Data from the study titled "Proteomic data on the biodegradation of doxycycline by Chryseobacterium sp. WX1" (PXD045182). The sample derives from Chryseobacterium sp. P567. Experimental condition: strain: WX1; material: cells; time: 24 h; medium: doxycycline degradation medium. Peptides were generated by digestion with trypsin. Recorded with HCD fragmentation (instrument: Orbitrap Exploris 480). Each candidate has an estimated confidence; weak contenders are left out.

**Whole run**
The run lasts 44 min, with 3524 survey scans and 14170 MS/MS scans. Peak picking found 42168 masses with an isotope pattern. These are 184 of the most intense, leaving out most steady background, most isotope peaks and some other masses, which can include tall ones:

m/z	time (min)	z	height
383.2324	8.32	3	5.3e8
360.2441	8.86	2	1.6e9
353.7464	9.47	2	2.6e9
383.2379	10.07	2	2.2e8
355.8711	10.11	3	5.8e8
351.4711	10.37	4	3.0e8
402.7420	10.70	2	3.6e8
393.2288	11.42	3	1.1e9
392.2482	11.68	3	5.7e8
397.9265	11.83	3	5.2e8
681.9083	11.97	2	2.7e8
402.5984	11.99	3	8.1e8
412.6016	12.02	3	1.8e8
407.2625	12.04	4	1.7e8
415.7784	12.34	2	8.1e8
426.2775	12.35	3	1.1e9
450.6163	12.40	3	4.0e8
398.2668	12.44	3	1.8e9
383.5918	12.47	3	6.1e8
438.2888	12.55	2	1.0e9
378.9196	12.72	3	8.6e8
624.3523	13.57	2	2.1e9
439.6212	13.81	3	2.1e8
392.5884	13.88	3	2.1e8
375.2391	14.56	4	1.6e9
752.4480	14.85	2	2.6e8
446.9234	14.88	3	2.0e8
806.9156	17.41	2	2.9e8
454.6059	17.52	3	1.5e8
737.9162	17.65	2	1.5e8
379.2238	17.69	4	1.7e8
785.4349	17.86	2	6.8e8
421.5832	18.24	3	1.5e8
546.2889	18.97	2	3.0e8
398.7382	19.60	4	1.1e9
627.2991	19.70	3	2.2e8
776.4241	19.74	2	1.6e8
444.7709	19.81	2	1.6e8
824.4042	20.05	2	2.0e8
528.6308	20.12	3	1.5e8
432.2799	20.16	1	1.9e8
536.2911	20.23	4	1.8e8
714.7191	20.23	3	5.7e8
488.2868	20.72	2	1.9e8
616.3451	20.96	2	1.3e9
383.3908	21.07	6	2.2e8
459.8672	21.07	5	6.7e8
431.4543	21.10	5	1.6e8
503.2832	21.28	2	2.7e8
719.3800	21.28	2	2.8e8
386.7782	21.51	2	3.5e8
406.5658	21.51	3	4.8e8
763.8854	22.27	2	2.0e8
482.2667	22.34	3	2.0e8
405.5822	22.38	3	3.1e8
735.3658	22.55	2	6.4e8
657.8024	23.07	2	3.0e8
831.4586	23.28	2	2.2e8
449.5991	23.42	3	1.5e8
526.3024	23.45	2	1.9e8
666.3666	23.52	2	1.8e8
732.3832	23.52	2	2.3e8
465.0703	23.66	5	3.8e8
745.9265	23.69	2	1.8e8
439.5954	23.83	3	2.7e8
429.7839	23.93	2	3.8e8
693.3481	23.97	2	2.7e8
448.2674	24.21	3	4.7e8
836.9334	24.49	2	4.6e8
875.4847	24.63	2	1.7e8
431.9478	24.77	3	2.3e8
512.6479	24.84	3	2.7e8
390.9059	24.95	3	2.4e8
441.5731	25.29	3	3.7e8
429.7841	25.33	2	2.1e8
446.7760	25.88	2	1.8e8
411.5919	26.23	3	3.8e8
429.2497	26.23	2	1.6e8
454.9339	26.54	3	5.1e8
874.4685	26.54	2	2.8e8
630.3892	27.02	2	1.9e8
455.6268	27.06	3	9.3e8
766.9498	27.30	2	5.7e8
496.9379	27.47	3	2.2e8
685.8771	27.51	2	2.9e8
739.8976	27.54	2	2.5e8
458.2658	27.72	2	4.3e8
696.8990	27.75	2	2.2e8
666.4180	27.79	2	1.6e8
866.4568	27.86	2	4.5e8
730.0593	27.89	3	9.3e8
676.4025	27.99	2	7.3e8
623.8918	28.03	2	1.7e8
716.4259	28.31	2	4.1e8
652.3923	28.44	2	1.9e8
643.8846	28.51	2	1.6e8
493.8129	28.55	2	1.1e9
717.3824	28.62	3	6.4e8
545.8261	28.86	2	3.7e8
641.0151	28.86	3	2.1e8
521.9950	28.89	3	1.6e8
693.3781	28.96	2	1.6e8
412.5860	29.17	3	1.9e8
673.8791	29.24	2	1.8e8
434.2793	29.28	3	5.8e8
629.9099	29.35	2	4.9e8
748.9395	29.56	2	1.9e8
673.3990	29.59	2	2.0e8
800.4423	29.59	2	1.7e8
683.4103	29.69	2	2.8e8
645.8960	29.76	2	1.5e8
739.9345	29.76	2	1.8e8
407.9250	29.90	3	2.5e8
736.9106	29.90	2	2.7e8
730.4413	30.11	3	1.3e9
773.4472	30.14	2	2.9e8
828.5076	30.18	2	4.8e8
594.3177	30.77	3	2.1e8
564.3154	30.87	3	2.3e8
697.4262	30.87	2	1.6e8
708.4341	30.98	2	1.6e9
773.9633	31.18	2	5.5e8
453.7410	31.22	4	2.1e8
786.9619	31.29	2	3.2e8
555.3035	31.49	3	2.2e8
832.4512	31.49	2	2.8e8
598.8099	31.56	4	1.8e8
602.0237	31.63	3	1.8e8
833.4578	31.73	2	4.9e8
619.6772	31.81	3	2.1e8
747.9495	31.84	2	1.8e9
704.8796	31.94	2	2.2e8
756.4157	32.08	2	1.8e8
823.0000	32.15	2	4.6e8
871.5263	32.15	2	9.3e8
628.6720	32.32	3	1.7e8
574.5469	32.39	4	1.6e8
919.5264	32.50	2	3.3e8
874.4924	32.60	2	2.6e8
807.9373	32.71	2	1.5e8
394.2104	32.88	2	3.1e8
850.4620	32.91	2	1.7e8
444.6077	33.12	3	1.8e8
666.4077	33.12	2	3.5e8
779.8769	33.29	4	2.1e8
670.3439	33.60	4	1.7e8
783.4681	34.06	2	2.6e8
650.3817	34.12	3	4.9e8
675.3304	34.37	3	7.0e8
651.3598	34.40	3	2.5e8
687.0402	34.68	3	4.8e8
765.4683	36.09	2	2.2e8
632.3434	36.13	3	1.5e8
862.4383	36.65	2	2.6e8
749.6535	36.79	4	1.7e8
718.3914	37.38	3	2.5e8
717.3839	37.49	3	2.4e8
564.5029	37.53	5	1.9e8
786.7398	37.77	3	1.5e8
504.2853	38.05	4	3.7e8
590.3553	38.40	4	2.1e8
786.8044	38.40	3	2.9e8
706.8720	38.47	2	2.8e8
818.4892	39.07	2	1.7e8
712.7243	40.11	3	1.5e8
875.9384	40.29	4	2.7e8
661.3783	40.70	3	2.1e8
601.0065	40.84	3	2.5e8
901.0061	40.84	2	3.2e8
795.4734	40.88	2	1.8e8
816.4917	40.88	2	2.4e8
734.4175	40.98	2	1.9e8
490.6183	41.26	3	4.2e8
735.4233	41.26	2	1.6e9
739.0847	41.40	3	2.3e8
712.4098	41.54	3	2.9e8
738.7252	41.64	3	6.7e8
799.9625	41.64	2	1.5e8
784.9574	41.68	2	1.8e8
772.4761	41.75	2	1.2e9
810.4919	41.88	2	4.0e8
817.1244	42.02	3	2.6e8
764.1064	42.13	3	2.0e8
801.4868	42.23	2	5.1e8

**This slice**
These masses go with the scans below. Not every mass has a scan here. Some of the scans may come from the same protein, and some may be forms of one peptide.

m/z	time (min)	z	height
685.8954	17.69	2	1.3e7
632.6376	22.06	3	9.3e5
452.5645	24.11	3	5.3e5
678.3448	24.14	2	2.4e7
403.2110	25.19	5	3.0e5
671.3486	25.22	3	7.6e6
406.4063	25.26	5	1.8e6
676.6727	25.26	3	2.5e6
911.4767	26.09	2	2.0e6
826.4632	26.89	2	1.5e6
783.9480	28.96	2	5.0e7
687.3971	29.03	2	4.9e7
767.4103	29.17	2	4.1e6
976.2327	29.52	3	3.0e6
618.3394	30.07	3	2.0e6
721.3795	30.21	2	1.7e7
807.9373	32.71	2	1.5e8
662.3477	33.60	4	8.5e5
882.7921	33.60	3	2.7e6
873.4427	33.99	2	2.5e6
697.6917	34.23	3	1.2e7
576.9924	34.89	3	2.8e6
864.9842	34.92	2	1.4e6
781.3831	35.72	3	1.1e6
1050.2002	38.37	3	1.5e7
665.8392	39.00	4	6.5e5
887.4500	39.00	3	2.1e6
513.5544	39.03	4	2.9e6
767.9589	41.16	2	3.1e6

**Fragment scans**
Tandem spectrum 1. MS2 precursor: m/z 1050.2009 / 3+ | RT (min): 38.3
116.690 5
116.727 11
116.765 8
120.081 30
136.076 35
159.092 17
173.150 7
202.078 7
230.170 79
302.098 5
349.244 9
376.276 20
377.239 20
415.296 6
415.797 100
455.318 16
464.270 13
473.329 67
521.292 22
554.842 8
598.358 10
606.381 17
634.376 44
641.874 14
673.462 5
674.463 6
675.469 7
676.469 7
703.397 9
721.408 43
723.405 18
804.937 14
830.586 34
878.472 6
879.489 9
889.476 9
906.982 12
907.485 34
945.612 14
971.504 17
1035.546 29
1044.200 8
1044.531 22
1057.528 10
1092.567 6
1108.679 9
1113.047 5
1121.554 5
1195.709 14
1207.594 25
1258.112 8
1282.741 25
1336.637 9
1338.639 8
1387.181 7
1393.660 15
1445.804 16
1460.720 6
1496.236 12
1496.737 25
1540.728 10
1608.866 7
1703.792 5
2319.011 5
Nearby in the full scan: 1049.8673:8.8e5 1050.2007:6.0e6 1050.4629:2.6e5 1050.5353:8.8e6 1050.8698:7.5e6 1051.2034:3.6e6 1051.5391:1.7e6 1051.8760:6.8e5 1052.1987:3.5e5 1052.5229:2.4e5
Peak annotations:
ion	m/z
y(1) +K[+229.1629]	376.276
y(2) +P	473.329
y(3) +K[+229.1629]	830.586
y(3)++	415.797
y(4) +D	945.612
y(5) +Y	1108.679
y(5)++	554.842
y(6) +S	1195.709
y(6)++	598.358
y(7) +S	1282.741
y(7)++	641.874
y(8) +Y	1445.804
y(8)++	723.405
y(9) +Y	1608.866
y(9)++	804.937
y(10)++ +F	878.472
y(11)++ +G	906.982
y(12)++ +E	971.504
y(14)++ +GD	1057.528
y(15)++ +Q	1121.554
y(17)++ +SW	1258.112
b(1) +[+229.1629]-F	377.239
b(2) +S	464.270
b(3) +G	521.292
b(4) +I	634.376
b(5) +S	721.408
b(6) +W	907.485
b(7) +Q	1035.546
b(8) +G	1092.567
b(9) +D	1207.594
b(10) +E	1336.637
b(11) +G	1393.660
b(12) +F	1540.728
b(13) +Y	1703.792
b(18)	2319.011
b(19)++ +K[+229.1629]	1338.639
y(2)-H2O	455.318
y(15)-NH3++	1113.047
b(5)-H2O	703.397
b(6)-H2O	889.476
a(1)	349.244
a(4)	606.381
a(6)	879.489
p-H2O+++	1044.200
p-NH3+++	1044.531
internal-GDE	302.098
imm(F)	120.081
imm(Y)	136.076
imm(W)	159.092
intact tag	230.170
Peptide: [+229.1629]-FSGISWQGDEGFYYSSYDK[+229.1629]PK[+229.1629] (99%)
From: a variant or close relative of prolyl oligopeptidase (EU348_13480, A0A411DP54, Chryseobacterium indologenes)

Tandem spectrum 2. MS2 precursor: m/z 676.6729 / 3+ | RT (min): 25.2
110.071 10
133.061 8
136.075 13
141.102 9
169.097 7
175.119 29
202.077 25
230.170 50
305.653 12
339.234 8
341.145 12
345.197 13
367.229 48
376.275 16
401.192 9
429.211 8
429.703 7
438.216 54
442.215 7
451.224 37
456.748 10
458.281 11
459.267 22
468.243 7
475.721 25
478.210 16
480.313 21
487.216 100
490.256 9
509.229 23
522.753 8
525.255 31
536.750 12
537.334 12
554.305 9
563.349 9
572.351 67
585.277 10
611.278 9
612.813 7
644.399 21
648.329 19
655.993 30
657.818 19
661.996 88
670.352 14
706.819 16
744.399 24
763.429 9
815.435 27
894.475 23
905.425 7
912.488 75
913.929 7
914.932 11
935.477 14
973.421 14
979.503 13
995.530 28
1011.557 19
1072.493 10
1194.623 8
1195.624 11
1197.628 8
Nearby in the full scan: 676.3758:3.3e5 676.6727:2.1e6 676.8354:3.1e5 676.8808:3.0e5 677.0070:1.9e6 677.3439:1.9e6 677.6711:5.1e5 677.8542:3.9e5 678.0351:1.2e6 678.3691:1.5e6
Peak annotations:
ion	m/z
y(1) +R	175.119
y(5)	459.267
y(6) +I	572.351
y(8) +GD	744.399
y(9) +A	815.435
y(10) +P	912.488
y(10)++	456.748
y(11) +V	1011.557
b(1) +[+229.1629]-H	367.229
b(2) +I	480.313
b(3) +G	537.334
b(5) +PE	763.429
b(7)++ +TD[+37.9469]	509.229
y(7)-NH3	670.352
y(10)-H2O	894.475
a(1)	339.234
internal-PAGD	341.145
imm(H)	110.071
intact tag	230.170
Peptide: [+229.1629]-HIGPETDVPAGDIGVGAR with a calcium ion in place of two protons (+37.947 Da) (unlocalised) (90%)
From: Glutamate dehydrogenase (EU348_18330, A0A411DRP5, Chryseobacterium indologenes)

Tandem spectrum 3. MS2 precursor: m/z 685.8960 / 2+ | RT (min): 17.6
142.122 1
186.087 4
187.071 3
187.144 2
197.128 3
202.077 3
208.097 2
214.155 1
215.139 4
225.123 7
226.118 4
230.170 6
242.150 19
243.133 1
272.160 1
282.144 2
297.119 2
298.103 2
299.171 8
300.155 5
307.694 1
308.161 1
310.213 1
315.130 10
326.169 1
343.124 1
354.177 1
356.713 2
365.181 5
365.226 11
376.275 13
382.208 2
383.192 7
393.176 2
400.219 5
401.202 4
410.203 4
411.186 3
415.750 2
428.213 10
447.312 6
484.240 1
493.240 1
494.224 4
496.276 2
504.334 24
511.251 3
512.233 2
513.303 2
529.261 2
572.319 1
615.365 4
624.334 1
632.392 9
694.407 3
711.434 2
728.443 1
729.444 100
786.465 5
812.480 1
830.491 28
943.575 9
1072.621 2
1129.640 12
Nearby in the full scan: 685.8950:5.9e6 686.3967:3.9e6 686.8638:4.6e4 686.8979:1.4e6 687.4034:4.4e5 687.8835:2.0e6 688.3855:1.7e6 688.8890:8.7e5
Peak annotations:
ion	m/z
y(1) +K[+229.1629]	376.275
y(2) +A	447.312
y(3) +G	504.334
y(4) +Q	632.392
y(5) +P	729.444
y(5)++	365.226
y(6) +T	830.491
y(6)++	415.750
y(7) +I	943.575
y(8) +E	1072.621
y(9) +G	1129.640
b(2) +LQ	242.150
b(3) +G	299.171
b(4) +E	428.213
y(4)-NH3	615.365
y(5)-NH3++	356.713
y(6)-H2O	812.480
b(2)-NH3	225.123
b(3)-NH3	282.144
b(4)-H2O	410.203
b(4)-NH3	411.186
b(6)-H2O	624.334
a(2)	214.155
a(4)	400.219
internal-QG	186.087
internal-GE	187.071
internal-IT-CO	187.144
internal-IT-H2O	197.128
internal-IT	215.139
internal-PQ	226.118
internal-EI	243.133
internal-QGE-H2O	297.119
internal-GEI	300.155
internal-QGE	315.130
internal-PQGA	354.177
internal-GEIT	401.202
intact tag	230.170
Peptide: LQGEITPQGAK[+229.1629] (99%)
From: UDP-N-acetylglucosamine 1-carboxyvinyltransferase (murA, A0A1Z3W4A5, Chryseobacterium indologenes)

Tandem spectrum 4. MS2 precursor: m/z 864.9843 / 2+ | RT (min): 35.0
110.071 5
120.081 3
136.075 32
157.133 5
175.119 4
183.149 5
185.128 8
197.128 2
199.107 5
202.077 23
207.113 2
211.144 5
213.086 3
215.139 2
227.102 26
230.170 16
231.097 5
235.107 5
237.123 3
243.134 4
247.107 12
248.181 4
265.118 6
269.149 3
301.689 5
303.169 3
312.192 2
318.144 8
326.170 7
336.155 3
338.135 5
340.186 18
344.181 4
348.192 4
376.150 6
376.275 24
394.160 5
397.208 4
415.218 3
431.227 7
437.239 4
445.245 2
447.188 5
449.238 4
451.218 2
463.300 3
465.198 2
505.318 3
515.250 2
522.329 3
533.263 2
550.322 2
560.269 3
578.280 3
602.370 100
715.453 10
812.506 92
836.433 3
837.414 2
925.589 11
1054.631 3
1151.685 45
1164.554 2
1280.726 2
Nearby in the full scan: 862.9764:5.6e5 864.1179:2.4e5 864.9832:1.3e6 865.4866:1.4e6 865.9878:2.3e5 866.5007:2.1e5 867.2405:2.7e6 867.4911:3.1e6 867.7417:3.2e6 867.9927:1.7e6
Peak annotations:
ion	m/z
y(1) +K[+229.1629]	376.275
y(2) +E	505.318
y(3) +P	602.370
y(4) +L	715.453
y(5) +P	812.506
y(6) +L	925.589
y(6)++	463.300
y(7) +E	1054.631
y(8) +P	1151.685
y(9) +E	1280.726
b(2) +LA	185.128
b(3) +Y	348.192
b(4) +T	449.238
b(5) +E	578.280
b(4)-H2O	431.227
b(5)-H2O	560.269
a(2)	157.133
internal-LP-CO	183.149
internal-EP-CO	199.107
internal-AY-CO	207.113
internal-LP	211.144
internal-TE-H2O	213.086
internal-EL-CO	215.139
internal-EP	227.102
internal-TE	231.097
internal-AY	235.107
internal-YT-CO	237.123
internal-EL	243.134
internal-YT-H2O	247.107
internal-YT	265.118
internal-AYT-H2O	318.144
internal-AYT	336.155
internal-PEL	340.186
internal-YTE-H2O	376.150
internal-YTE	394.160
internal-PELP	437.239
internal-AYTE	465.198
internal-PELPL	550.322
imm(Y)	136.075
intact tag	230.170
Peptide: LAYTEPELPLPEK[+229.1629] (99%)
From: Efflux transporter outer membrane subunit (EU348_06055, A0A411DKA8, Chryseobacterium indologenes)

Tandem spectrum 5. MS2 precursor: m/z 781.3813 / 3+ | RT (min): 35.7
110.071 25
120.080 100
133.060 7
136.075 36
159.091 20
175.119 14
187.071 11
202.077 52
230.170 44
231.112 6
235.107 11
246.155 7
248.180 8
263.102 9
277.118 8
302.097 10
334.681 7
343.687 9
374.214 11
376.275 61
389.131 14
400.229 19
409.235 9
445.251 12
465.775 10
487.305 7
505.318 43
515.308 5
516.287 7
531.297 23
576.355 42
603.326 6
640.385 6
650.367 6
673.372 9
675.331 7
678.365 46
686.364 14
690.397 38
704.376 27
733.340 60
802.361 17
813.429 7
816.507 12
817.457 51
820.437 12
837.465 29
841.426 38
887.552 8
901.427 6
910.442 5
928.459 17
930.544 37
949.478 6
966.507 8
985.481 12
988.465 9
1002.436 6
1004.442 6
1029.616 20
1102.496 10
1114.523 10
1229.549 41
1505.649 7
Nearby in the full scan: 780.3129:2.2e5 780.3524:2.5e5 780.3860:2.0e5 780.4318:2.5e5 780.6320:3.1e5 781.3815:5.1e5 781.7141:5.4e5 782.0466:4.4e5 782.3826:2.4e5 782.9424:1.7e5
Peak annotations:
ion	m/z
y(1) +K[+229.1629]	376.275
y(2) +E	505.318
y(3) +A	576.355
y(4) +N	690.397
y(5) +F	837.465
y(6) +E	966.507
b(3) +[+229.1629]-TAE	531.297
b(4) +F	678.365
b(5) +Y	841.426
b(6) +S	928.459
b(7) +G	985.481
b(8) +E	1114.523
b(9) +D	1229.549
b(11) +FE	1505.649
y(2)-H2O	487.305
y(4)-NH3	673.372
y(5)-NH3	820.437
y(6)-NH3	949.478
b(6)-H2O	910.442
a(4)	650.367
a(5)	813.429
internal-GE	187.071
internal-DF-CO	235.107
internal-DF	263.102
internal-EF	277.118
internal-GED	302.097
internal-SGED	389.131
imm(F)	120.080
imm(Y)	136.075
intact tag	230.170
Peptide: [+229.1629]-TAEFYSGEDFEFNAEK[+229.1629] (99%)
From: VWA domain-containing protein (EU348_14485, A0A411DU82, Chryseobacterium indologenes)

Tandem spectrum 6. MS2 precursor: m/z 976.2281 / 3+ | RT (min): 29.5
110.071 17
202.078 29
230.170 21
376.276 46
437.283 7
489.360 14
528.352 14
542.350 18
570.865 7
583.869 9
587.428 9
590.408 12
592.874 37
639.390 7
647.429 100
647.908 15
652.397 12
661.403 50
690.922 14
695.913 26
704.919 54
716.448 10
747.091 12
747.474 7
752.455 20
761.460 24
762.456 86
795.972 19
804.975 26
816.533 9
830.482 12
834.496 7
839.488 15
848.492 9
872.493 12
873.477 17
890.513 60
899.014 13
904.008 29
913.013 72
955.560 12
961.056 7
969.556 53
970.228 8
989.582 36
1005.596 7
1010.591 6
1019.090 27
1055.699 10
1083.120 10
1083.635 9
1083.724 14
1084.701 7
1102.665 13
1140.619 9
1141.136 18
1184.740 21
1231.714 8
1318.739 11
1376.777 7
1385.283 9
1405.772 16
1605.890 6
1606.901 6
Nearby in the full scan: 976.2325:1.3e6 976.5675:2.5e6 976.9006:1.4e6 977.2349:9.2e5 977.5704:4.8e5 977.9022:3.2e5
Peak annotations:
ion	m/z
y(1) +K[+229.1629]	376.276
y(2) +I	489.360
y(3) +T	590.408
y(4) +G	647.429
y(5) +N[+0.9840]	762.456
y(6) +Q	890.513
y(7) +V	989.582
y(8) +L	1102.665
y(9) +E	1231.714
y(10) +S	1318.739
y(11) +S	1405.772
y(13) +SL	1605.890
b(1) +[+229.1629]-K[+229.1629]	587.428
b(3) +TQ	816.533
b(4)++ +G	437.283
b(6)++ +PI	542.350
b(7) +T	1184.740
b(7)++	592.874
b(8)++ +H	661.403
b(9)++ +S	704.919
b(10)++ +L	761.460
b(11)++ +S	804.975
b(12)++ +S	848.492
b(13)++ +E	913.013
b(14)++ +L	969.556
b(15)++ +V	1019.090
b(16)++ +Q	1083.120
b(7)-H2O++	583.869
b(8)-H2O++	652.397
b(9)-H2O++	695.913
b(10)-H2O++	752.455
b(11)-H2O++	795.972
b(12)-H2O++	839.488
b(13)-H2O++	904.008
p-H2O+++	970.228
imm(H)	110.071
intact tag	230.170
y(13) isotope	1606.901
Peptide: [+229.1629]-K[+229.1629]TQGPITHSLSSELVQN[+0.9840]GTIK[+229.1629] (99%)
From: Uncharacterized protein (EU348_03895, A0A411DJ26, Chryseobacterium indologenes)

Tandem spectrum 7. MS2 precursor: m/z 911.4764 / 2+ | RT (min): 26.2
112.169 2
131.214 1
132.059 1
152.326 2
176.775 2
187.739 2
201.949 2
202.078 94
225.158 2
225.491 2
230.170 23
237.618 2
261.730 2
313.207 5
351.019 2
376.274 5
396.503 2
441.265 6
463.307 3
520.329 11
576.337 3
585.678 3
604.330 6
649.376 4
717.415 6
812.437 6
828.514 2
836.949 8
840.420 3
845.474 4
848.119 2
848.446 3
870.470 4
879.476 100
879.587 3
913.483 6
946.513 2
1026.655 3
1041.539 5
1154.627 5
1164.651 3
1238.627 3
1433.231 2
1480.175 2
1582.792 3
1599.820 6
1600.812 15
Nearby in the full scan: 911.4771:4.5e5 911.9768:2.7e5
Peak annotations:
ion	m/z
y(1) +K[+229.1629]	376.274
y(2) +S	463.307
y(3) +G	520.329
y(4) +E	649.376
y(5) +Y	812.437
y(6) +T	913.483
y(7) +Q	1041.539
y(8) +L	1154.627
b(2)-CH4SO	441.265
b(3)-CH4SO	604.330
b(4)-CH4SO	717.415
b(5)-CH4SO	845.474
b(6)-CH4SO	946.513
b(8)-CH4SO	1238.627
p-CH4SO++	879.476
intact tag	230.170
Peptide: [+229.1629]-M[+15.9949]QYLQTYEGSK[+229.1629] (90%)
From: Efflux transporter outer membrane subunit (EU348_06055, A0A411DKA8, Chryseobacterium indologenes)

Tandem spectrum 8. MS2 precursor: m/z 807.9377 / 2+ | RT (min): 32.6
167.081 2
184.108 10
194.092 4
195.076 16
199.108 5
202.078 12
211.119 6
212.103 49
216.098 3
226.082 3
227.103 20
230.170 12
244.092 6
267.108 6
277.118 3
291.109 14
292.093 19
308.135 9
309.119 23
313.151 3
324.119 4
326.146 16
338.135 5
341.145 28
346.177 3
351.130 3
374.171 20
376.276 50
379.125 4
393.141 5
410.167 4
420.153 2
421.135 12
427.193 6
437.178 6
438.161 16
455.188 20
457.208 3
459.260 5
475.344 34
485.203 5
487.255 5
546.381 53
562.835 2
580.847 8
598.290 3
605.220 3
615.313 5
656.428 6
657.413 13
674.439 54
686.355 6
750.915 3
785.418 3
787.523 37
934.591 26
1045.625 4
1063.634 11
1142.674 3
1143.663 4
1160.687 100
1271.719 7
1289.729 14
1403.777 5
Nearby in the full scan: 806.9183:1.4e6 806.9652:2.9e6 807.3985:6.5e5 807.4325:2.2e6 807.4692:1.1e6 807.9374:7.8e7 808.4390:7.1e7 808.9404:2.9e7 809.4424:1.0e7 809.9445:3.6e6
Peak annotations:
ion	m/z
y(1) +K[+229.1629]	376.276
y(2) +V	475.344
y(3) +A	546.381
y(4) +Q	674.439
y(5) +L	787.523
y(6) +F	934.591
y(7) +E	1063.634
y(8) +P	1160.687
y(8)++	580.847
y(9) +E	1289.729
y(10) +N	1403.777
y(11)++ +P	750.915
b(2) +NP	212.103
b(3) +N	326.146
b(4) +E	455.188
y(4)-H2O	656.428
y(4)-NH3	657.413
y(7)-H2O	1045.625
y(8)-H2O	1142.674
y(8)-NH3	1143.663
y(9)-H2O	1271.719
b(2)-H2O	194.092
b(2)-NH3	195.076
b(3)-H2O	308.135
b(3)-NH3	309.119
b(4)-H2O	437.178
b(4)-NH3	438.161
a(2)	184.108
a(4)	427.193
internal-EP-CO	199.108
internal-NE-CO	216.098
internal-NE-H2O	226.082
internal-EP	227.103
internal-NE	244.092
internal-EF	277.118
internal-PNE	341.145
internal-PEF	374.171
internal-PEFL	487.255
internal-PEFLQ	615.313
internal-PEFLQA	686.355
intact tag	230.170
Peptide: NPNEPEFLQAVK[+229.1629] (99%)
From: Glutamate dehydrogenase (EU348_18330, A0A411DRP5, Chryseobacterium indologenes)

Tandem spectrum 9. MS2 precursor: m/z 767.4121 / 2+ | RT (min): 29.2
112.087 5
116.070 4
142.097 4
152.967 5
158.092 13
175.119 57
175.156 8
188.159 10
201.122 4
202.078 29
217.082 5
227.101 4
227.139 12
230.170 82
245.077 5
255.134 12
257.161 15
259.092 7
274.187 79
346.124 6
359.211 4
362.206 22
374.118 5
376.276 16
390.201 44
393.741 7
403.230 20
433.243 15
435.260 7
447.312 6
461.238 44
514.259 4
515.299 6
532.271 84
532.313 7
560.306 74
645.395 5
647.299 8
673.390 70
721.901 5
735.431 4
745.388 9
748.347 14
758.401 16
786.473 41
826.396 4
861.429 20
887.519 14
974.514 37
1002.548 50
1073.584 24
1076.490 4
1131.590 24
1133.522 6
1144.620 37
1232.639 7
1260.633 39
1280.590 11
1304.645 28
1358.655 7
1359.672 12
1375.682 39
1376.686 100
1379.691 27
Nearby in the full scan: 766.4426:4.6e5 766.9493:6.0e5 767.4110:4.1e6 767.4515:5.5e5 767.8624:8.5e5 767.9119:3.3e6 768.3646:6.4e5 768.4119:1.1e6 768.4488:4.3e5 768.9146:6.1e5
Peak annotations:
ion	m/z
y(1) +R	175.119
y(2) +V	274.187
y(3) +E	403.230
y(4) +E	532.271
y(5) +D	647.299
y(6) +T	748.347
y(7) +L	861.429
y(8) +L	974.514
y(9) +V	1073.584
y(10) +A	1144.620
b(1) +[+229.1629]-C[+57.0215]	390.201
b(2) +A	461.238
b(3) +V	560.306
b(4) +L	673.390
b(5) +L	786.473
b(6) +T	887.519
b(7) +D	1002.548
b(8) +E	1131.590
b(9) +E	1260.633
y(1)-NH3	158.092
y(2)-NH3	257.161
y(4)-H2O	514.259
a(1)	362.206
a(2)	433.243
a(3)	532.313
a(4)	645.395
a(9)	1232.639
p-H2O++	758.401
internal-TD	217.082
internal-DE	245.077
internal-EE	259.092
internal-TDE	346.124
internal-DEE	374.118
imm(R-NH3)	112.087
intact tag	230.170
Peptide: [+229.1629]-C[+57.0215]AVLLTDEEVR (99%)
From: UDP-N-acetylglucosamine 1-carboxyvinyltransferase (murA, A0A1Z3W4A5, Chryseobacterium indologenes)

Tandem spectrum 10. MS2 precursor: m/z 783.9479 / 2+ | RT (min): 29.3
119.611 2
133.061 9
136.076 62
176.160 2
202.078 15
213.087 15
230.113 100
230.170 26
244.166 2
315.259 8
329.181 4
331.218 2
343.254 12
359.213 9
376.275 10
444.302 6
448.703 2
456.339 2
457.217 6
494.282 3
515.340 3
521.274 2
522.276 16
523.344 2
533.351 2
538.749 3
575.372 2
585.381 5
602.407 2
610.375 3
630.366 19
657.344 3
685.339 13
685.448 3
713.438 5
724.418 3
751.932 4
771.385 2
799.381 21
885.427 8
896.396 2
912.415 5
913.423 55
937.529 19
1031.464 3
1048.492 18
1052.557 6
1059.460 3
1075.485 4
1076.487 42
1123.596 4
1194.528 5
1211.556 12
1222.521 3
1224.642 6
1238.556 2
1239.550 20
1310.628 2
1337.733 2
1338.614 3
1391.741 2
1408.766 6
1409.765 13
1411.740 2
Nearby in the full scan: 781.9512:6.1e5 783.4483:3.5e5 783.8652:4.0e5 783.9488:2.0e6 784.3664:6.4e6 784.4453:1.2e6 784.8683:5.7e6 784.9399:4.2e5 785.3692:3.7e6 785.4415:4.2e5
Peak annotations:
ion	m/z
y(1) +K[+229.1629]	376.275
y(2) +F	523.344
y(3) +S	610.375
y(4) +N	724.418
y(7) +GGV	937.529
y(8) +N[+0.9840]	1052.557
y(9) +A	1123.596
y(10) +T	1224.642
b(1) +[+229.1629]-I	343.254
b(2) +T	444.302
b(3) +A	515.340
b(4) +N[+0.9840]	630.366
a(1)	315.259
intact tag	230.170
Peptide: [+229.1629]-ITAN[+0.9840]GGVNSFK[+229.1629] (99%)
From: Efflux transporter outer membrane subunit (EU348_06055, A0A411DKA8, Chryseobacterium indologenes)

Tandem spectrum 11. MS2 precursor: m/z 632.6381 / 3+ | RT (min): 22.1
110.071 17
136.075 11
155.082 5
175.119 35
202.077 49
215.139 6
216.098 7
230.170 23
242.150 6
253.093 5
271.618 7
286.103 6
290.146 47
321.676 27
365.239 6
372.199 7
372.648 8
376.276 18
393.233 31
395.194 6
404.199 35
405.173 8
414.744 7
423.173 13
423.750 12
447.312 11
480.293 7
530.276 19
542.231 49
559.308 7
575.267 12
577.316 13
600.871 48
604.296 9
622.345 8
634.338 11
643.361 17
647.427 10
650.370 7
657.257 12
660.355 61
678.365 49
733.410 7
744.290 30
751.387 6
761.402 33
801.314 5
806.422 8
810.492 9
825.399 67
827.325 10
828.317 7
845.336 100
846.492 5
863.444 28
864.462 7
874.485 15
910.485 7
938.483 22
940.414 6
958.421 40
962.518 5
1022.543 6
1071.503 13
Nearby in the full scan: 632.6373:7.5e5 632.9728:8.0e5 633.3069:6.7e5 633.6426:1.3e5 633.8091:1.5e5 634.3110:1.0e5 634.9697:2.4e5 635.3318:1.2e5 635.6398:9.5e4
Peak annotations:
ion	m/z
y(1) +R	175.119
y(2) +D	290.146
y(3) +D	405.173
y(4) +H	542.231
y(4)++	271.618
y(5) +D	657.257
y(6) +S	744.290
y(6)++	372.648
y(7) +T	845.336
y(7)++	423.173
y(8) +I	958.421
y(9) +I	1071.503
b(1) +[+229.1629]-Y	393.233
b(3) +PS	577.316
b(4) +T	678.365
b(5) +M[+15.9949]	825.399
b(6) +I	938.483
y(7)-H2O	827.325
y(7)-NH3	828.317
y(8)-H2O	940.414
b(3)-H2O	559.308
b(4)-H2O	660.355
b(5)-CH4SO	761.402
b(6)-CH4SO	874.485
a(1)	365.239
a(4)	650.370
a(6)	910.485
internal-IT	215.139
internal-DH	253.093
imm(H)	110.071
imm(Y)	136.075
intact tag	230.170
Peptide: [+229.1629]-YPSTM[+15.9949]IITSDHDDR (99%)
From: prolyl oligopeptidase (EU348_13480, A0A411DP54, Chryseobacterium indologenes)

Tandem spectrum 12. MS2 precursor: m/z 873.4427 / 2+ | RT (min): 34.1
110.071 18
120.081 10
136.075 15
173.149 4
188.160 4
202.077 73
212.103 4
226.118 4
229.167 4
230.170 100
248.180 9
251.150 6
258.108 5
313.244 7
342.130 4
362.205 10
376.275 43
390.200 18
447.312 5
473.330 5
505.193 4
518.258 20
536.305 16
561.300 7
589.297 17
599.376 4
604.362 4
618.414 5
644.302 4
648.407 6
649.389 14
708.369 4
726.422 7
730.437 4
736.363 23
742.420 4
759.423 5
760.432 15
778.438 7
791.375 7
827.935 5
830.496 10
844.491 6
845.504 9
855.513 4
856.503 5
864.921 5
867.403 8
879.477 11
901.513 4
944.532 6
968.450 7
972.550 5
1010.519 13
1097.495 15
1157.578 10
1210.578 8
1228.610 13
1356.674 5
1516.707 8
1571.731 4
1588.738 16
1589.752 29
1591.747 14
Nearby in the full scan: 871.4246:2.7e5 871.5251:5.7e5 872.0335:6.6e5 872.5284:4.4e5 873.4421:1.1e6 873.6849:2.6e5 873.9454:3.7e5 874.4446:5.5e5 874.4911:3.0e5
Peak annotations:
ion	m/z
y(1) +K[+229.1629]	376.275
y(2) +C[+57.0215]	536.305
y(3) +L	649.389
y(4) +E	778.438
y(5) +T	879.477
y(6) +M	1010.519
y(7) +F	1157.578
y(9) +QA	1356.674
b(1) +[+229.1629]-C[+57.0215]	390.200
b(2) +Q	518.258
b(3) +A	589.297
b(4) +F	736.363
b(5) +M	867.403
b(6) +T	968.450
b(7) +E	1097.495
b(8) +L	1210.578
a(1)	362.205
a(3)	561.300
a(4)	708.369
p-NH3++	864.921
imm(F)	120.081
intact tag	230.170
Peptide: [+229.1629]-C[+57.0215]QAFMTELC[+57.0215]K[+229.1629] (99%)
From: Glutamate dehydrogenase (EU348_18330, A0A411DRP5, Chryseobacterium indologenes)

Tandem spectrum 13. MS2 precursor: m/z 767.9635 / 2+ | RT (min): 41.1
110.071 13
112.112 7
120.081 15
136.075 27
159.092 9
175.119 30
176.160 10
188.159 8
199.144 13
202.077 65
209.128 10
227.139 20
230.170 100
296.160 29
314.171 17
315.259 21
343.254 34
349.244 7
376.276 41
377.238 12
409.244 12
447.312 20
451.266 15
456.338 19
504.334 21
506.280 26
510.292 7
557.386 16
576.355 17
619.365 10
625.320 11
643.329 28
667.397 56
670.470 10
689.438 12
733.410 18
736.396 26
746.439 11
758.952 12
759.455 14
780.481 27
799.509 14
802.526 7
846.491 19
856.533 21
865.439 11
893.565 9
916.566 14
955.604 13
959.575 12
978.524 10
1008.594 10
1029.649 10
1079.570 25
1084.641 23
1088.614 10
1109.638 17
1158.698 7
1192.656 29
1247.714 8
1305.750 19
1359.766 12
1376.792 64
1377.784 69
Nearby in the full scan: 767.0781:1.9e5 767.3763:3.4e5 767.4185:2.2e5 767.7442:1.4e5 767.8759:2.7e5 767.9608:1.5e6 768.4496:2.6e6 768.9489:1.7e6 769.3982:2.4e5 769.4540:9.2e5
Peak annotations:
ion	m/z
y(1) +R	175.119
y(3) +YL	451.266
y(6) +GVE	736.396
y(7) +E	865.439
y(8) +I	978.524
y(9) +T	1079.570
y(10) +L	1192.656
b(1) +[+229.1629]-L	343.254
b(2) +L	456.338
b(3) +T	557.386
b(4) +I	670.470
b(5) +E	799.509
b(6) +G	856.533
b(7) +V	955.604
b(8) +E	1084.641
b(9) +Y	1247.714
a(1)	315.259
p-H2O++	758.952
imm(Y)	136.075
intact tag	230.170
p-H2O++ isotope	759.455
Peptide: [+229.1629]-LLTIEGVEYLR (90%)
From: UDP-N-acetylglucosamine 1-carboxyvinyltransferase (murA, A0A1Z3W4A5, Chryseobacterium indologenes)

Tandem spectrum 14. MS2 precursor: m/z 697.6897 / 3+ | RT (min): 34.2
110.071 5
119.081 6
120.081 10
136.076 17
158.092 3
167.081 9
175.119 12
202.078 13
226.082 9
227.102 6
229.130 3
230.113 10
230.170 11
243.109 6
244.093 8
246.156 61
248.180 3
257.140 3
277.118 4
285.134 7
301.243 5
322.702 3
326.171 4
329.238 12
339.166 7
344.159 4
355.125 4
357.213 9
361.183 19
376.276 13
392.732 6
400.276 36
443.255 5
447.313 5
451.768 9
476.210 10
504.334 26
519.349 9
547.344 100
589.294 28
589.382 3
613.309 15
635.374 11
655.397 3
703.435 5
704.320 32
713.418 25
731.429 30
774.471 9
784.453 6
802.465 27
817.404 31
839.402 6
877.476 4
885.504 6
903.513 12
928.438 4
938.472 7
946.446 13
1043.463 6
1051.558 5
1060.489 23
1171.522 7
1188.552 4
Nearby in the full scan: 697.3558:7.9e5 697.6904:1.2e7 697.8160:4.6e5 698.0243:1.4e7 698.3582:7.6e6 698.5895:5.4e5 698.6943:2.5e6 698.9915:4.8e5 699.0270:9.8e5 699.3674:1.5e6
Peak annotations:
ion	m/z
y(1) +R	175.119
y(2) +A	246.156
y(3) +D	361.183
y(4) +D	476.210
y(5) +L	589.294
y(6) +D	704.320
y(7) +L	817.404
y(8) +E	946.446
y(9) +N	1060.489
y(10) +Q	1188.552
b(1) +[+229.1629]-V	329.238
b(2) +A	400.276
b(3) +F	547.344
b(5) +PS	731.429
b(6) +A	802.465
b(7) +T	903.513
y(1)-NH3	158.092
y(2)-NH3	229.130
y(3)-NH3	344.159
y(8)-H2O	928.438
y(9)-NH3	1043.463
y(10)-NH3	1171.522
b(5)-H2O	713.418
b(6)-H2O	784.453
b(7)-H2O	885.504
a(1)	301.243
a(3)	519.349
a(5)	703.435
a(6)	774.471
internal-NE-H2O	226.082
internal-TQ	230.113
internal-QN	243.109
internal-NE	244.093
imm(F)	120.081
intact tag	230.170
Peptide: [+229.1629]-VAFPSATQNELDLDDAR (99%)
From: Glutamate dehydrogenase (EU348_18330, A0A411DRP5, Chryseobacterium indologenes)

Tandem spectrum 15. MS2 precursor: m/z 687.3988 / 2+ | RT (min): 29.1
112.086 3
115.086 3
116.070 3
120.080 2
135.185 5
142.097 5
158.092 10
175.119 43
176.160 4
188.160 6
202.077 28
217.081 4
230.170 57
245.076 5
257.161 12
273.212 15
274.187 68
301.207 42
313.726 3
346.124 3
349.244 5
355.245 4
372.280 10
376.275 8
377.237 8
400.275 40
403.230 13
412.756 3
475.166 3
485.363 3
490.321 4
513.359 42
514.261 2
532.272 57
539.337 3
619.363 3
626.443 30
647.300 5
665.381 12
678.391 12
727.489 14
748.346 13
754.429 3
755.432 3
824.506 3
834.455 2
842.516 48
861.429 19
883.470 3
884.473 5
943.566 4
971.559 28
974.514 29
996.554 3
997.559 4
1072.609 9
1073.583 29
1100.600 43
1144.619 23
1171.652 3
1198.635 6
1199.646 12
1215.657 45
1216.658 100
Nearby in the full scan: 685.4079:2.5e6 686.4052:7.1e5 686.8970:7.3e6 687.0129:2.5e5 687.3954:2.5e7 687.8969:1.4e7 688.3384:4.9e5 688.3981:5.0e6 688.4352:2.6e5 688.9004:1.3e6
Against scan 9, the neutral mass is about 160.03 Da lighter. The peaks in common include scan 9's y(2), y(3), y(4), y(5), y(6), y(7), y(8) and y(9). Moved by the same mass: that scan's b(2) to 301.207 (b(1) here), b(3) to 400.275 (b(2) here), b(4) to 513.359 (b(3) here), b(5) to 626.443 (b(4) here), b(6) to 727.489 (b(5) here).
Peak annotations:
ion	m/z
y(1) +R	175.119
y(2) +V	274.187
y(3) +E	403.230
y(4) +E	532.272
y(5) +D	647.300
y(6) +T	748.346
y(7) +L	861.429
y(8) +L	974.514
y(9) +V	1073.583
b(1) +[+229.1629]-A	301.207
b(2) +V	400.275
b(3) +L	513.359
b(4) +L	626.443
b(5) +T	727.489
b(6) +D	842.516
b(7) +E	971.559
b(8) +E	1100.600
y(1)-NH3	158.092
y(2)-NH3	257.161
y(4)-H2O	514.261
b(6)-H2O	824.506
a(1)	273.212
a(2)	372.280
a(3)	485.363
a(7)	943.566
a(8)	1072.609
p-H2O++	678.391
internal-TD	217.081
internal-DE	245.076
internal-TDE	346.124
internal-TDEE	475.166
imm(R-NH3)	112.086
intact tag	230.170
Peptide: [+229.1629]-AVLLTDEEVR (90%)
From: UDP-N-acetylglucosamine 1-carboxyvinyltransferase (murA, A0A1Z3W4A5, Chryseobacterium indologenes)

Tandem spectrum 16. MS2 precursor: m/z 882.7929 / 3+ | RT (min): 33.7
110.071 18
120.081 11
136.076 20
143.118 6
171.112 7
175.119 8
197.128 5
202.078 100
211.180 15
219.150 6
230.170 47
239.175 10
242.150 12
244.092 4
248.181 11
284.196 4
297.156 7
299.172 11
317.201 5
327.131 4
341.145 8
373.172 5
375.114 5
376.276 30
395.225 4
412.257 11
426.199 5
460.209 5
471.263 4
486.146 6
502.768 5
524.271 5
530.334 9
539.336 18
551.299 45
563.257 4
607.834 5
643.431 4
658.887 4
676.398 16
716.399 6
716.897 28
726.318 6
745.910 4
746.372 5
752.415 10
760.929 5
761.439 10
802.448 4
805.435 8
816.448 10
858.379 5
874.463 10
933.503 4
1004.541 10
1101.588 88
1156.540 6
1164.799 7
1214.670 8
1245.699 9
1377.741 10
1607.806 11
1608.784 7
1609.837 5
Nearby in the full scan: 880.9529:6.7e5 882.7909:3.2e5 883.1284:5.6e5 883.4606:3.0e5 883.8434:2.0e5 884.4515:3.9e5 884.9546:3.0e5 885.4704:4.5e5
Peak annotations:
ion	m/z
y(1) +K[+229.1629]	376.276
y(2) +Y	539.336
y(3) +H	676.398
y(4) +E	805.435
y(5) +Q	933.503
y(6) +A	1004.541
y(6)++	502.768
y(7) +P	1101.588
y(7)++	551.299
y(8) +I	1214.670
y(8)++	607.834
y(9) +Y	1377.741
y(10)++ +I	745.910
b(2) +LG	171.112
b(3) +I	284.196
b(4) +Q	412.257
b(11)	1156.540
b(4)-NH3	395.225
a(2)	143.118
internal-IQ	242.150
internal-PAQ	297.156
internal-GIQ	299.172
internal-SGDD	375.114
internal-PAQE	426.199
internal-PAQEH	563.257
internal-PAQEHY	726.318
imm(H)	110.071
imm(Y)	136.076
intact tag	230.170
Peptide: LGIQLEQSGDDIYIPAQEHYK[+229.1629] (99%)
From: UDP-N-acetylglucosamine 1-carboxyvinyltransferase (murA, A0A1Z3W4A5, Chryseobacterium indologenes)

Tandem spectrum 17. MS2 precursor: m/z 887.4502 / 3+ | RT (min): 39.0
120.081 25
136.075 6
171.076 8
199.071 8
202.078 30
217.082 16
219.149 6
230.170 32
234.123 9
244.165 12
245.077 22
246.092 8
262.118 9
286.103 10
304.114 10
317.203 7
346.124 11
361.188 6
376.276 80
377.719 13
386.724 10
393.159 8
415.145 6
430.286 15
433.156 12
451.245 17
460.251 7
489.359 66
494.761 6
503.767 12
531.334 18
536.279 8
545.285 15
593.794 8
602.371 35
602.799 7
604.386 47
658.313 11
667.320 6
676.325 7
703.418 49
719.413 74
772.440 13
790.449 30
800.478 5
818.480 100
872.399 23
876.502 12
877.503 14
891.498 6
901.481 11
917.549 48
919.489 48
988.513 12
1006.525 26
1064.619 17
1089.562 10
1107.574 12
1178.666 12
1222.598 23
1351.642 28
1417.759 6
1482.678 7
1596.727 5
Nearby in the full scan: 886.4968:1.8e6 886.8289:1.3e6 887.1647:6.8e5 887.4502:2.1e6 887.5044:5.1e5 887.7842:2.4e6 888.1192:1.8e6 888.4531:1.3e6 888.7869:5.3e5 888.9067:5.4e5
Peak annotations:
ion	m/z
y(1) +K[+229.1629]	376.276
y(2) +I	489.359
y(3) +D	604.386
y(4) +D	719.413
y(5) +V	818.480
y(6) +V	917.549
y(7) +F	1064.619
y(8) +N	1178.666
b(1) +[+229.1629]-S	317.203
b(2) +I	430.286
b(3) +T	531.334
b(4) +A	602.371
b(5) +T	703.418
b(6) +S	790.449
b(7) +E	919.489
b(8) +S	1006.525
b(9) +T	1107.574
b(10) +D	1222.598
b(11) +E	1351.642
b(12) +M	1482.678
b(13) +N	1596.727
y(5)-H2O	800.478
b(6)-H2O	772.440
b(7)-H2O	901.481
b(8)-H2O	988.513
b(9)-H2O	1089.562
a(7)	891.498
internal-SE-H2O	199.071
internal-SE	217.082
internal-NF-CO	234.123
internal-DE	245.077
internal-MN	246.092
internal-NF	262.118
internal-SES-H2O	286.103
internal-SES	304.114
internal-TDE	346.124
internal-NFV	361.188
internal-MNF	393.159
internal-ESTD	433.156
imm(F)	120.081
intact tag	230.170
Peptide: [+229.1629]-SITATSESTDEMNFVVDDIK[+229.1629] (99%)
From: Uncharacterized protein (EU348_03895, A0A411DJ26, Chryseobacterium indologenes)

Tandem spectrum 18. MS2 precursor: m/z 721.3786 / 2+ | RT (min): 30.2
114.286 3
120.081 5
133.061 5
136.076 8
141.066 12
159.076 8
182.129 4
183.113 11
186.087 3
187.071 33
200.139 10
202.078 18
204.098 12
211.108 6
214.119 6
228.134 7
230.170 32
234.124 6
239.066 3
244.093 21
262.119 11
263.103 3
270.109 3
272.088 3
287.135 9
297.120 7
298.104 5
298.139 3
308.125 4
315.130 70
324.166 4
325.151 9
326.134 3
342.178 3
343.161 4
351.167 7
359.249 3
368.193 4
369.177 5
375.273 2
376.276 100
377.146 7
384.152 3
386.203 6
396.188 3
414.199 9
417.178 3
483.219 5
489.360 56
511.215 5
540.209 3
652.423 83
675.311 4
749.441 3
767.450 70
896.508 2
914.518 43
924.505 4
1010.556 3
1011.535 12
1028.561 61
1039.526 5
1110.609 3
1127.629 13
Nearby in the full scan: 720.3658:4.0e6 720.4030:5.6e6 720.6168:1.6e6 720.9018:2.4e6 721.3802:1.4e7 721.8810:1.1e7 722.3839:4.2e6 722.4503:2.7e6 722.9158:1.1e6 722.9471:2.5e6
Peak annotations:
ion	m/z
y(1) +K[+229.1629]	376.276
y(2) +I	489.360
y(3) +Y	652.423
y(4) +D	767.450
y(5) +F	914.518
y(6) +N	1028.561
y(7) +V	1127.629
b(2) +AD	187.071
b(3) +Q	315.130
b(4) +V	414.199
b(6) +NF	675.311
y(1)-NH3	359.249
y(4)-H2O	749.441
y(5)-H2O	896.508
y(6)-H2O	1010.556
y(6)-NH3	1011.535
y(7)-NH3	1110.609
b(3)-H2O	297.120
b(3)-NH3	298.104
b(4)-H2O	396.188
b(5)-NH3	511.215
a(2)	159.076
a(3)	287.135
a(4)	386.203
internal-QV-CO	200.139
internal-VN	214.119
internal-QV	228.134
internal-NF-CO	234.124
internal-DQ	244.093
internal-NF	262.119
internal-FD	263.103
internal-QVN	342.178
internal-DQV	343.161
internal-NFD	377.146
internal-NFDY	540.209
imm(F)	120.081
imm(Y)	136.076
intact tag	230.170
Peptide: ADQVNFDYIK[+229.1629] (99%)
From: UDP-N-acetylglucosamine 1-carboxyvinyltransferase (murA, A0A1Z3W4A5, Chryseobacterium indologenes)

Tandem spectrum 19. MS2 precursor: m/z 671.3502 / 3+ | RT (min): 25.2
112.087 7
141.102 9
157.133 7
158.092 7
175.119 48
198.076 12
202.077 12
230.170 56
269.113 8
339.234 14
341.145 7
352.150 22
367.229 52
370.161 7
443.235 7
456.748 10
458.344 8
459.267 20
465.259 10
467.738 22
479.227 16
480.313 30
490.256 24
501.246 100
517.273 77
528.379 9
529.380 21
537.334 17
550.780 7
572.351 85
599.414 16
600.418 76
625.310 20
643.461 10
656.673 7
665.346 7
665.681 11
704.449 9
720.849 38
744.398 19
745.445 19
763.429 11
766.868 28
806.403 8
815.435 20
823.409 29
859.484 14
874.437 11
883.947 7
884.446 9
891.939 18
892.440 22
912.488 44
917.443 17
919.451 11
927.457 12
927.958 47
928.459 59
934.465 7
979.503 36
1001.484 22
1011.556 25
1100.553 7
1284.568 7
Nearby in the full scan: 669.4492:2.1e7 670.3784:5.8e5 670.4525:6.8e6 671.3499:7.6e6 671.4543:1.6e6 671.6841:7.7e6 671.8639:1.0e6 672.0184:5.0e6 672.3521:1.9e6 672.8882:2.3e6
Against scan 2, the neutral mass is about 15.97 Da lighter. Recurring here: scan 2's y(1), y(5), y(6), y(8), y(9), y(10), y(10)++ and y(11). Shifted by that mass, divided by the ion's charge: that scan's b(7)++ to 501.246.
Peak annotations:
ion	m/z
y(1) +R	175.119
y(5)	459.267
y(6) +I	572.351
y(8) +GD	744.398
y(9) +A	815.435
y(10) +P	912.488
y(10)++	456.748
y(11) +V	1011.556
y(13)++ +TD[+21.9819]	625.310
y(16)++ +GPE	766.868
y(17)++ +I	823.409
b(1) +[+229.1629]-H	367.229
b(2) +I	480.313
b(3) +G	537.334
b(5) +PE	763.429
b(7) +TD[+21.9819]	1001.484
b(7)++	501.246
b(8) +V	1100.553
b(8)++	550.780
b(12)++	720.849
b(16)++	883.947
y(1)-NH3	158.092
a(1)	339.234
p-H2O+++	665.346
p-NH3+++	665.681
internal-PAGD	341.145
imm(R-NH3)	112.087
intact tag	230.170
b(16)++ isotope	884.446
Peptide: [+229.1629]-HIGPETDVPAGDIGVGAR with a sodium ion in place of a proton (+21.982 Da) (unlocalised) (90%)
From: Glutamate dehydrogenase (EU348_18330, A0A411DRP5, Chryseobacterium indologenes)

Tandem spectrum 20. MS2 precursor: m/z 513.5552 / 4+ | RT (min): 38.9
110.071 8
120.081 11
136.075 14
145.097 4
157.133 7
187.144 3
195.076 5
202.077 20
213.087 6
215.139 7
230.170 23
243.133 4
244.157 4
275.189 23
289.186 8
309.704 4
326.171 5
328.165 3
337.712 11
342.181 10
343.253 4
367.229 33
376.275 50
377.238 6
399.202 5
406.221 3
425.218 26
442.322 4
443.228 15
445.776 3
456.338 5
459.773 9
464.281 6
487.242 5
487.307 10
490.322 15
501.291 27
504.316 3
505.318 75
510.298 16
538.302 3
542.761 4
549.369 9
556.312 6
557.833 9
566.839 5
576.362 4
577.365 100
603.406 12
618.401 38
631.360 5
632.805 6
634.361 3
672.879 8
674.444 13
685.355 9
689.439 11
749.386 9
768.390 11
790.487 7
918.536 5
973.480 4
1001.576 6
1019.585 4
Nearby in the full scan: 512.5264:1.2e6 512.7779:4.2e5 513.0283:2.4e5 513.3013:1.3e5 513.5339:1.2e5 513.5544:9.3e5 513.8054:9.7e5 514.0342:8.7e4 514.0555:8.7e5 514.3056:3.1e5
Peak annotations:
ion	m/z
y(1) +K[+229.1629]	376.275
y(2) +E	505.318
y(3) +L	618.401
y(3)++	309.704
y(4) +A	689.439
y(5) +T	790.487
b(1) +[+229.1629]-H	367.229
b(2) +P	464.281
b(3) +L	577.365
b(3)++	289.186
b(4)++ +P	337.712
b(6) +PF	918.536
b(6)++	459.773
b(7) +T	1019.585
b(7)++	510.298
b(8)++ +L	566.839
b(9)++ +E	631.360
y(2)-H2O	487.307
y(2)-H2O++	244.157
b(5)-H2O++	377.238
b(7)-H2O	1001.576
b(7)-H2O++	501.291
b(8)-H2O++	557.833
b(10)-H2O++	672.879
a(3)	549.369
internal-TL-CO	187.144
internal-TL	215.139
internal-LE	243.133
internal-PPF	342.181
internal-PPFT	443.228
internal-PPFTL	556.312
internal-PPFTLE	685.355
imm(H)	110.071
imm(F)	120.081
intact tag	230.170
Peptide: [+229.1629]-HPLPPFTLETALEK[+229.1629] (99%)
From: Nuclear transport factor 2 family protein (EU348_14720, A0A411DPW7, Chryseobacterium indologenes)

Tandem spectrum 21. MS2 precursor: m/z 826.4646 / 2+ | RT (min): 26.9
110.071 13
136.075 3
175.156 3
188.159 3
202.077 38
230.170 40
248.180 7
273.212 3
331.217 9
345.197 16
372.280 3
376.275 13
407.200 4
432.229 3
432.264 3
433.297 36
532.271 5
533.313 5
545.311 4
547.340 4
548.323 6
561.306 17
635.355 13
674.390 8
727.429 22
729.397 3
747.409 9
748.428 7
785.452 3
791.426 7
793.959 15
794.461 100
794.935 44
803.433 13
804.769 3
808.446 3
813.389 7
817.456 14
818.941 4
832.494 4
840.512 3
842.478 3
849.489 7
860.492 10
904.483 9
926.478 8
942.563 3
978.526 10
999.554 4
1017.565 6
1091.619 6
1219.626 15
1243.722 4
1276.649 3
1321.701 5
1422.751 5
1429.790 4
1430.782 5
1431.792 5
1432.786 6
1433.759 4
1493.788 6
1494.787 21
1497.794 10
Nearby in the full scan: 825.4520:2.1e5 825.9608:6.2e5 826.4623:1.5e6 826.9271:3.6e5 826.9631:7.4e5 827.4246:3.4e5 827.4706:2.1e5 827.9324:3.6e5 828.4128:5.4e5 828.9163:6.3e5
Peak annotations:
ion	m/z
y(1) +K[+229.1629]	376.275
y(2) +G	433.297
y(3) +D	548.323
y(4) +S	635.355
y(6) +TI	849.489
y(7) +E	978.526
y(8) +I	1091.619
y(10) +TQ[+0.9840]	1321.701
b(1) +[+229.1629]-T	331.217
b(2) +T	432.264
b(3) +Q[+0.9840]	561.306
b(4) +I	674.390
b(5) +E	803.433
b(6) +T	904.483
b(7) +I	1017.565
b(9) +SD	1219.626
b(10) +G	1276.649
b(7)-H2O	999.554
a(3)	533.313
p-H2O++	817.456
intact tag	230.170
Peptide: [+229.1629]-TTQ[+0.9840]IETISDGK[+229.1629] (99%)
From: Uncharacterized protein (EU348_03895, A0A411DJ26, Chryseobacterium indologenes)

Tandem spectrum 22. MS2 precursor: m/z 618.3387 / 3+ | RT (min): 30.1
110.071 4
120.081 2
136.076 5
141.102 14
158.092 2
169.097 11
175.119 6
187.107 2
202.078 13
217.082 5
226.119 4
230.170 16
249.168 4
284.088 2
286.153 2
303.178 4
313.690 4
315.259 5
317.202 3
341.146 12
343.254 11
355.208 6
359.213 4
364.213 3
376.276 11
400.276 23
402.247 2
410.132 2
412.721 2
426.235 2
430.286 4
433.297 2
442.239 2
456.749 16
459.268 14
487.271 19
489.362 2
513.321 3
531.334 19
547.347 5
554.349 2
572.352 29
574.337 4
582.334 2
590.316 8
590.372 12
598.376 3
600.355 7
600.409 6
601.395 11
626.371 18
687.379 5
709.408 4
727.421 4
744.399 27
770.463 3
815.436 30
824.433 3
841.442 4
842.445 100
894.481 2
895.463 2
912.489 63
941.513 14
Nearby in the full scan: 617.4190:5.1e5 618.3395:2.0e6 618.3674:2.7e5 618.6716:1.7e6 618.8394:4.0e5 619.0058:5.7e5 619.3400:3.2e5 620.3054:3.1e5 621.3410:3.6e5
Against scan 19, this peptide measures about 159.03 Da lighter. Recurring here: that scan's y(1), y(5), y(6), y(8), y(9), y(10) and y(10)++. Moved by the same mass: that scan's b(7) to 842.445 (b(6) here), b(8) to 941.513 (b(7) here).
Peak annotations:
ion	m/z
y(1) +R	175.119
y(3) +GA	303.178
y(4) +V	402.247
y(5) +G	459.268
y(6) +I	572.352
y(7) +D	687.379
y(8) +G	744.399
y(9) +A	815.436
y(10) +P	912.489
y(10)++	456.749
b(1) +[+229.1629]-I	343.254
b(2) +G	400.276
b(4) +PE	626.371
b(5) +T	727.421
b(6) +D	842.445
b(7) +V	941.513
y(1)-NH3	158.092
y(3)-NH3	286.153
y(5)-NH3	442.239
y(10)-H2O	894.481
y(10)-NH3	895.463
b(5)-H2O	709.408
b(6)-H2O	824.433
a(1)	315.259
a(4)	598.376
internal-PA-CO	141.102
internal-PA	169.097
internal-TD	217.082
internal-PAG	226.119
internal-PAGD	341.146
intact tag	230.170
Peptide: [+229.1629]-IGPETDVPAGDIGVGAR (99%)
From: Glutamate dehydrogenase (EU348_18330, A0A411DRP5, Chryseobacterium indologenes)

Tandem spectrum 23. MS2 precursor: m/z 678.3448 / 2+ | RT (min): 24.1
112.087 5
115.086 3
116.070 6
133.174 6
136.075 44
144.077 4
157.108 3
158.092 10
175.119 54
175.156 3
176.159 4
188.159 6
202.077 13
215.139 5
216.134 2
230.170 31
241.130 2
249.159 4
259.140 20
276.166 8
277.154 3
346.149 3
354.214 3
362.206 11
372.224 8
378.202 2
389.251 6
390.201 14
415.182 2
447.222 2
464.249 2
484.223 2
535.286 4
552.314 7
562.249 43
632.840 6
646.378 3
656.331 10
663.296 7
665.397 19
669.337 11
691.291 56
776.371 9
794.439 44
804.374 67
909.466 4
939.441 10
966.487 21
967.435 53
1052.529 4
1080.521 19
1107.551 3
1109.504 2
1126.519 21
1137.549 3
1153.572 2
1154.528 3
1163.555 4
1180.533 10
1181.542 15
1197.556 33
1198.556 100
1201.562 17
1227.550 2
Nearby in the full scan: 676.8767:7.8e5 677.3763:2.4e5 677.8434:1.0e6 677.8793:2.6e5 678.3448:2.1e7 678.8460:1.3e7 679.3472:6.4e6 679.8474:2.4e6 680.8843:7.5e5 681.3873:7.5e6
Peak annotations:
ion	m/z
y(1) +R	175.119
y(2) +T	276.166
y(3) +L	389.251
y(4) +Y	552.314
y(5) +I	665.397
y(6) +E	794.439
y(7) +D	909.466
y(8) +G	966.487
b(1) +[+229.1629]-C[+57.0215]	390.201
b(2) +G	447.222
b(3) +D	562.249
b(4) +E	691.291
b(5) +I	804.374
b(6) +Y	967.435
b(7) +L	1080.521
y(1)-H2O	157.108
y(1)-NH3	158.092
y(2)-NH3	259.140
y(3)-NH3	372.224
y(4)-NH3	535.286
b(8)-H2O	1163.555
a(1)	362.206
a(4)	663.296
a(6)	939.441
a(7)	1052.529
p-H2O++	669.337
internal-LT	215.139
internal-IY-CO	249.159
internal-IY	277.154
internal-YLT	378.202
internal-GDEI	415.182
imm(R-NH3)	112.087
imm(Y)	136.075
intact tag	230.170
Peptide: [+229.1629]-C[+57.0215]GDEIYLTR (99%)
From: NUDIX domain-containing protein (EU348_13085, A0A411DNW2, Chryseobacterium indologenes)

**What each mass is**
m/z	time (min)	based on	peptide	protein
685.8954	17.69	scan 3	LQGEITPQGAK[+229.1629]	murA
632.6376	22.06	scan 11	[+229.1629]-YPSTM[+15.9949]IITSDHDDR	prolyl oligopeptidase (A0A411DP54)
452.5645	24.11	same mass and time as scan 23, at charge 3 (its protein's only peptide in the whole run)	[+229.1629]-C[+57.0215]GDEIYLTR	NUDIX domain-containing protein (A0A411DNW2) (rests on one peptide)
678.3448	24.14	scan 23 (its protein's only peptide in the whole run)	[+229.1629]-C[+57.0215]GDEIYLTR	NUDIX domain-containing protein (A0A411DNW2) (rests on one peptide)
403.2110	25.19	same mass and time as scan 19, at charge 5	[+229.1629]-HIGPETDVPAGDIGVGAR, carrying a sodium ion in place of a proton (+21.982 Da) at an undetermined site	Glutamate dehydrogenase (A0A411DRP5)
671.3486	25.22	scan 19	[+229.1629]-HIGPETDVPAGDIGVGAR plus a sodium ion in place of a proton (+21.982 Da), site not determined	Glutamate dehydrogenase (A0A411DRP5)
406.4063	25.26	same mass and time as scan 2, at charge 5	[+229.1629]-HIGPETDVPAGDIGVGAR and a calcium ion in place of two protons (+37.947 Da), position not fixed by the fragments	Glutamate dehydrogenase (A0A411DRP5)
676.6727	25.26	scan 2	[+229.1629]-HIGPETDVPAGDIGVGAR and a calcium ion in place of two protons (+37.947 Da), position not fixed by the fragments	Glutamate dehydrogenase (A0A411DRP5)
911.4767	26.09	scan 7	[+229.1629]-M[+15.9949]QYLQTYEGSK[+229.1629]	Efflux transporter outer membrane subunit (A0A411DKA8)
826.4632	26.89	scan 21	[+229.1629]-TTQ[+0.9840]IETISDGK[+229.1629]	Uncharacterized protein (A0A411DJ26)
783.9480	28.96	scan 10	[+229.1629]-ITAN[+0.9840]GGVNSFK[+229.1629]	Efflux transporter outer membrane subunit (A0A411DKA8)
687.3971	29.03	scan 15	[+229.1629]-AVLLTDEEVR	murA
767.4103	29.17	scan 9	[+229.1629]-C[+57.0215]AVLLTDEEVR	murA
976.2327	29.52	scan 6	[+229.1629]-K[+229.1629]TQGPITHSLSSELVQN[+0.9840]GTIK[+229.1629]	Uncharacterized protein (A0A411DJ26)
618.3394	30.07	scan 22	[+229.1629]-IGPETDVPAGDIGVGAR	Glutamate dehydrogenase (A0A411DRP5)
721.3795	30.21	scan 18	ADQVNFDYIK[+229.1629]	murA
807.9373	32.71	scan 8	NPNEPEFLQAVK[+229.1629]	Glutamate dehydrogenase (A0A411DRP5)
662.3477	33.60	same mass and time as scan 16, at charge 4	LGIQLEQSGDDIYIPAQEHYK[+229.1629]	murA
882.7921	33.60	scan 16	LGIQLEQSGDDIYIPAQEHYK[+229.1629]	murA
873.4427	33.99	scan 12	[+229.1629]-C[+57.0215]QAFMTELC[+57.0215]K[+229.1629]	Glutamate dehydrogenase (A0A411DRP5)
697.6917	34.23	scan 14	[+229.1629]-VAFPSATQNELDLDDAR	Glutamate dehydrogenase (A0A411DRP5)
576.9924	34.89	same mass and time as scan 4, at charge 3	LAYTEPELPLPEK[+229.1629]	Efflux transporter outer membrane subunit (A0A411DKA8)
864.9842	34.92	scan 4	LAYTEPELPLPEK[+229.1629]	Efflux transporter outer membrane subunit (A0A411DKA8)
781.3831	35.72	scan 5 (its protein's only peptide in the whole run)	[+229.1629]-TAEFYSGEDFEFNAEK[+229.1629]	VWA domain-containing protein (A0A411DU82) (rests on one peptide)
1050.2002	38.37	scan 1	[+229.1629]-FSGISWQGDEGFYYSSYDK[+229.1629]PK[+229.1629]	a variant or close relative of prolyl oligopeptidase (A0A411DP54)
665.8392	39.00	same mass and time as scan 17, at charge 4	[+229.1629]-SITATSESTDEMNFVVDDIK[+229.1629]	Uncharacterized protein (A0A411DJ26)
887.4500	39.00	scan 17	[+229.1629]-SITATSESTDEMNFVVDDIK[+229.1629]	Uncharacterized protein (A0A411DJ26)
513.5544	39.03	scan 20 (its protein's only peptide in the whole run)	[+229.1629]-HPLPPFTLETALEK[+229.1629]	Nuclear transport factor 2 family protein (A0A411DPW7) (rests on one peptide)
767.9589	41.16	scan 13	[+229.1629]-LLTIEGVEYLR	murA

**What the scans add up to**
- Scans 1 and 11: 2 peptides of prolyl oligopeptidase (EU348_13480, A0A411DP54, Chryseobacterium indologenes) or of its close relatives.
- Scans 2, 8, 12, 14, 19 and 22: 5 peptides of Glutamate dehydrogenase (EU348_18330, A0A411DRP5, Chryseobacterium indologenes). These scans cover residues 21-32, 150-177 and 321-337 of its 452 residues.
- Scans 3, 9, 13, 15, 16 and 18: 6 peptides of UDP-N-acetylglucosamine 1-carboxyvinyltransferase (murA, A0A1Z3W4A5, Chryseobacterium indologenes). These scans cover residues 13-23, 31-41, 77-86, 220-230 and 277-297 of its 435 residues.
- Scans 4, 7 and 10: 3 peptides of Efflux transporter outer membrane subunit (EU348_06055, A0A411DKA8, Chryseobacterium indologenes). These scans cover residues 24-36, 159-169 and 320-330 of its 470 residues.
- Scans 6, 17 and 21: 3 peptides of Uncharacterized protein (EU348_03895, A0A411DJ26, Chryseobacterium indologenes). These scans cover residues 92-111, 282-302 and 319-329 of its 349 residues.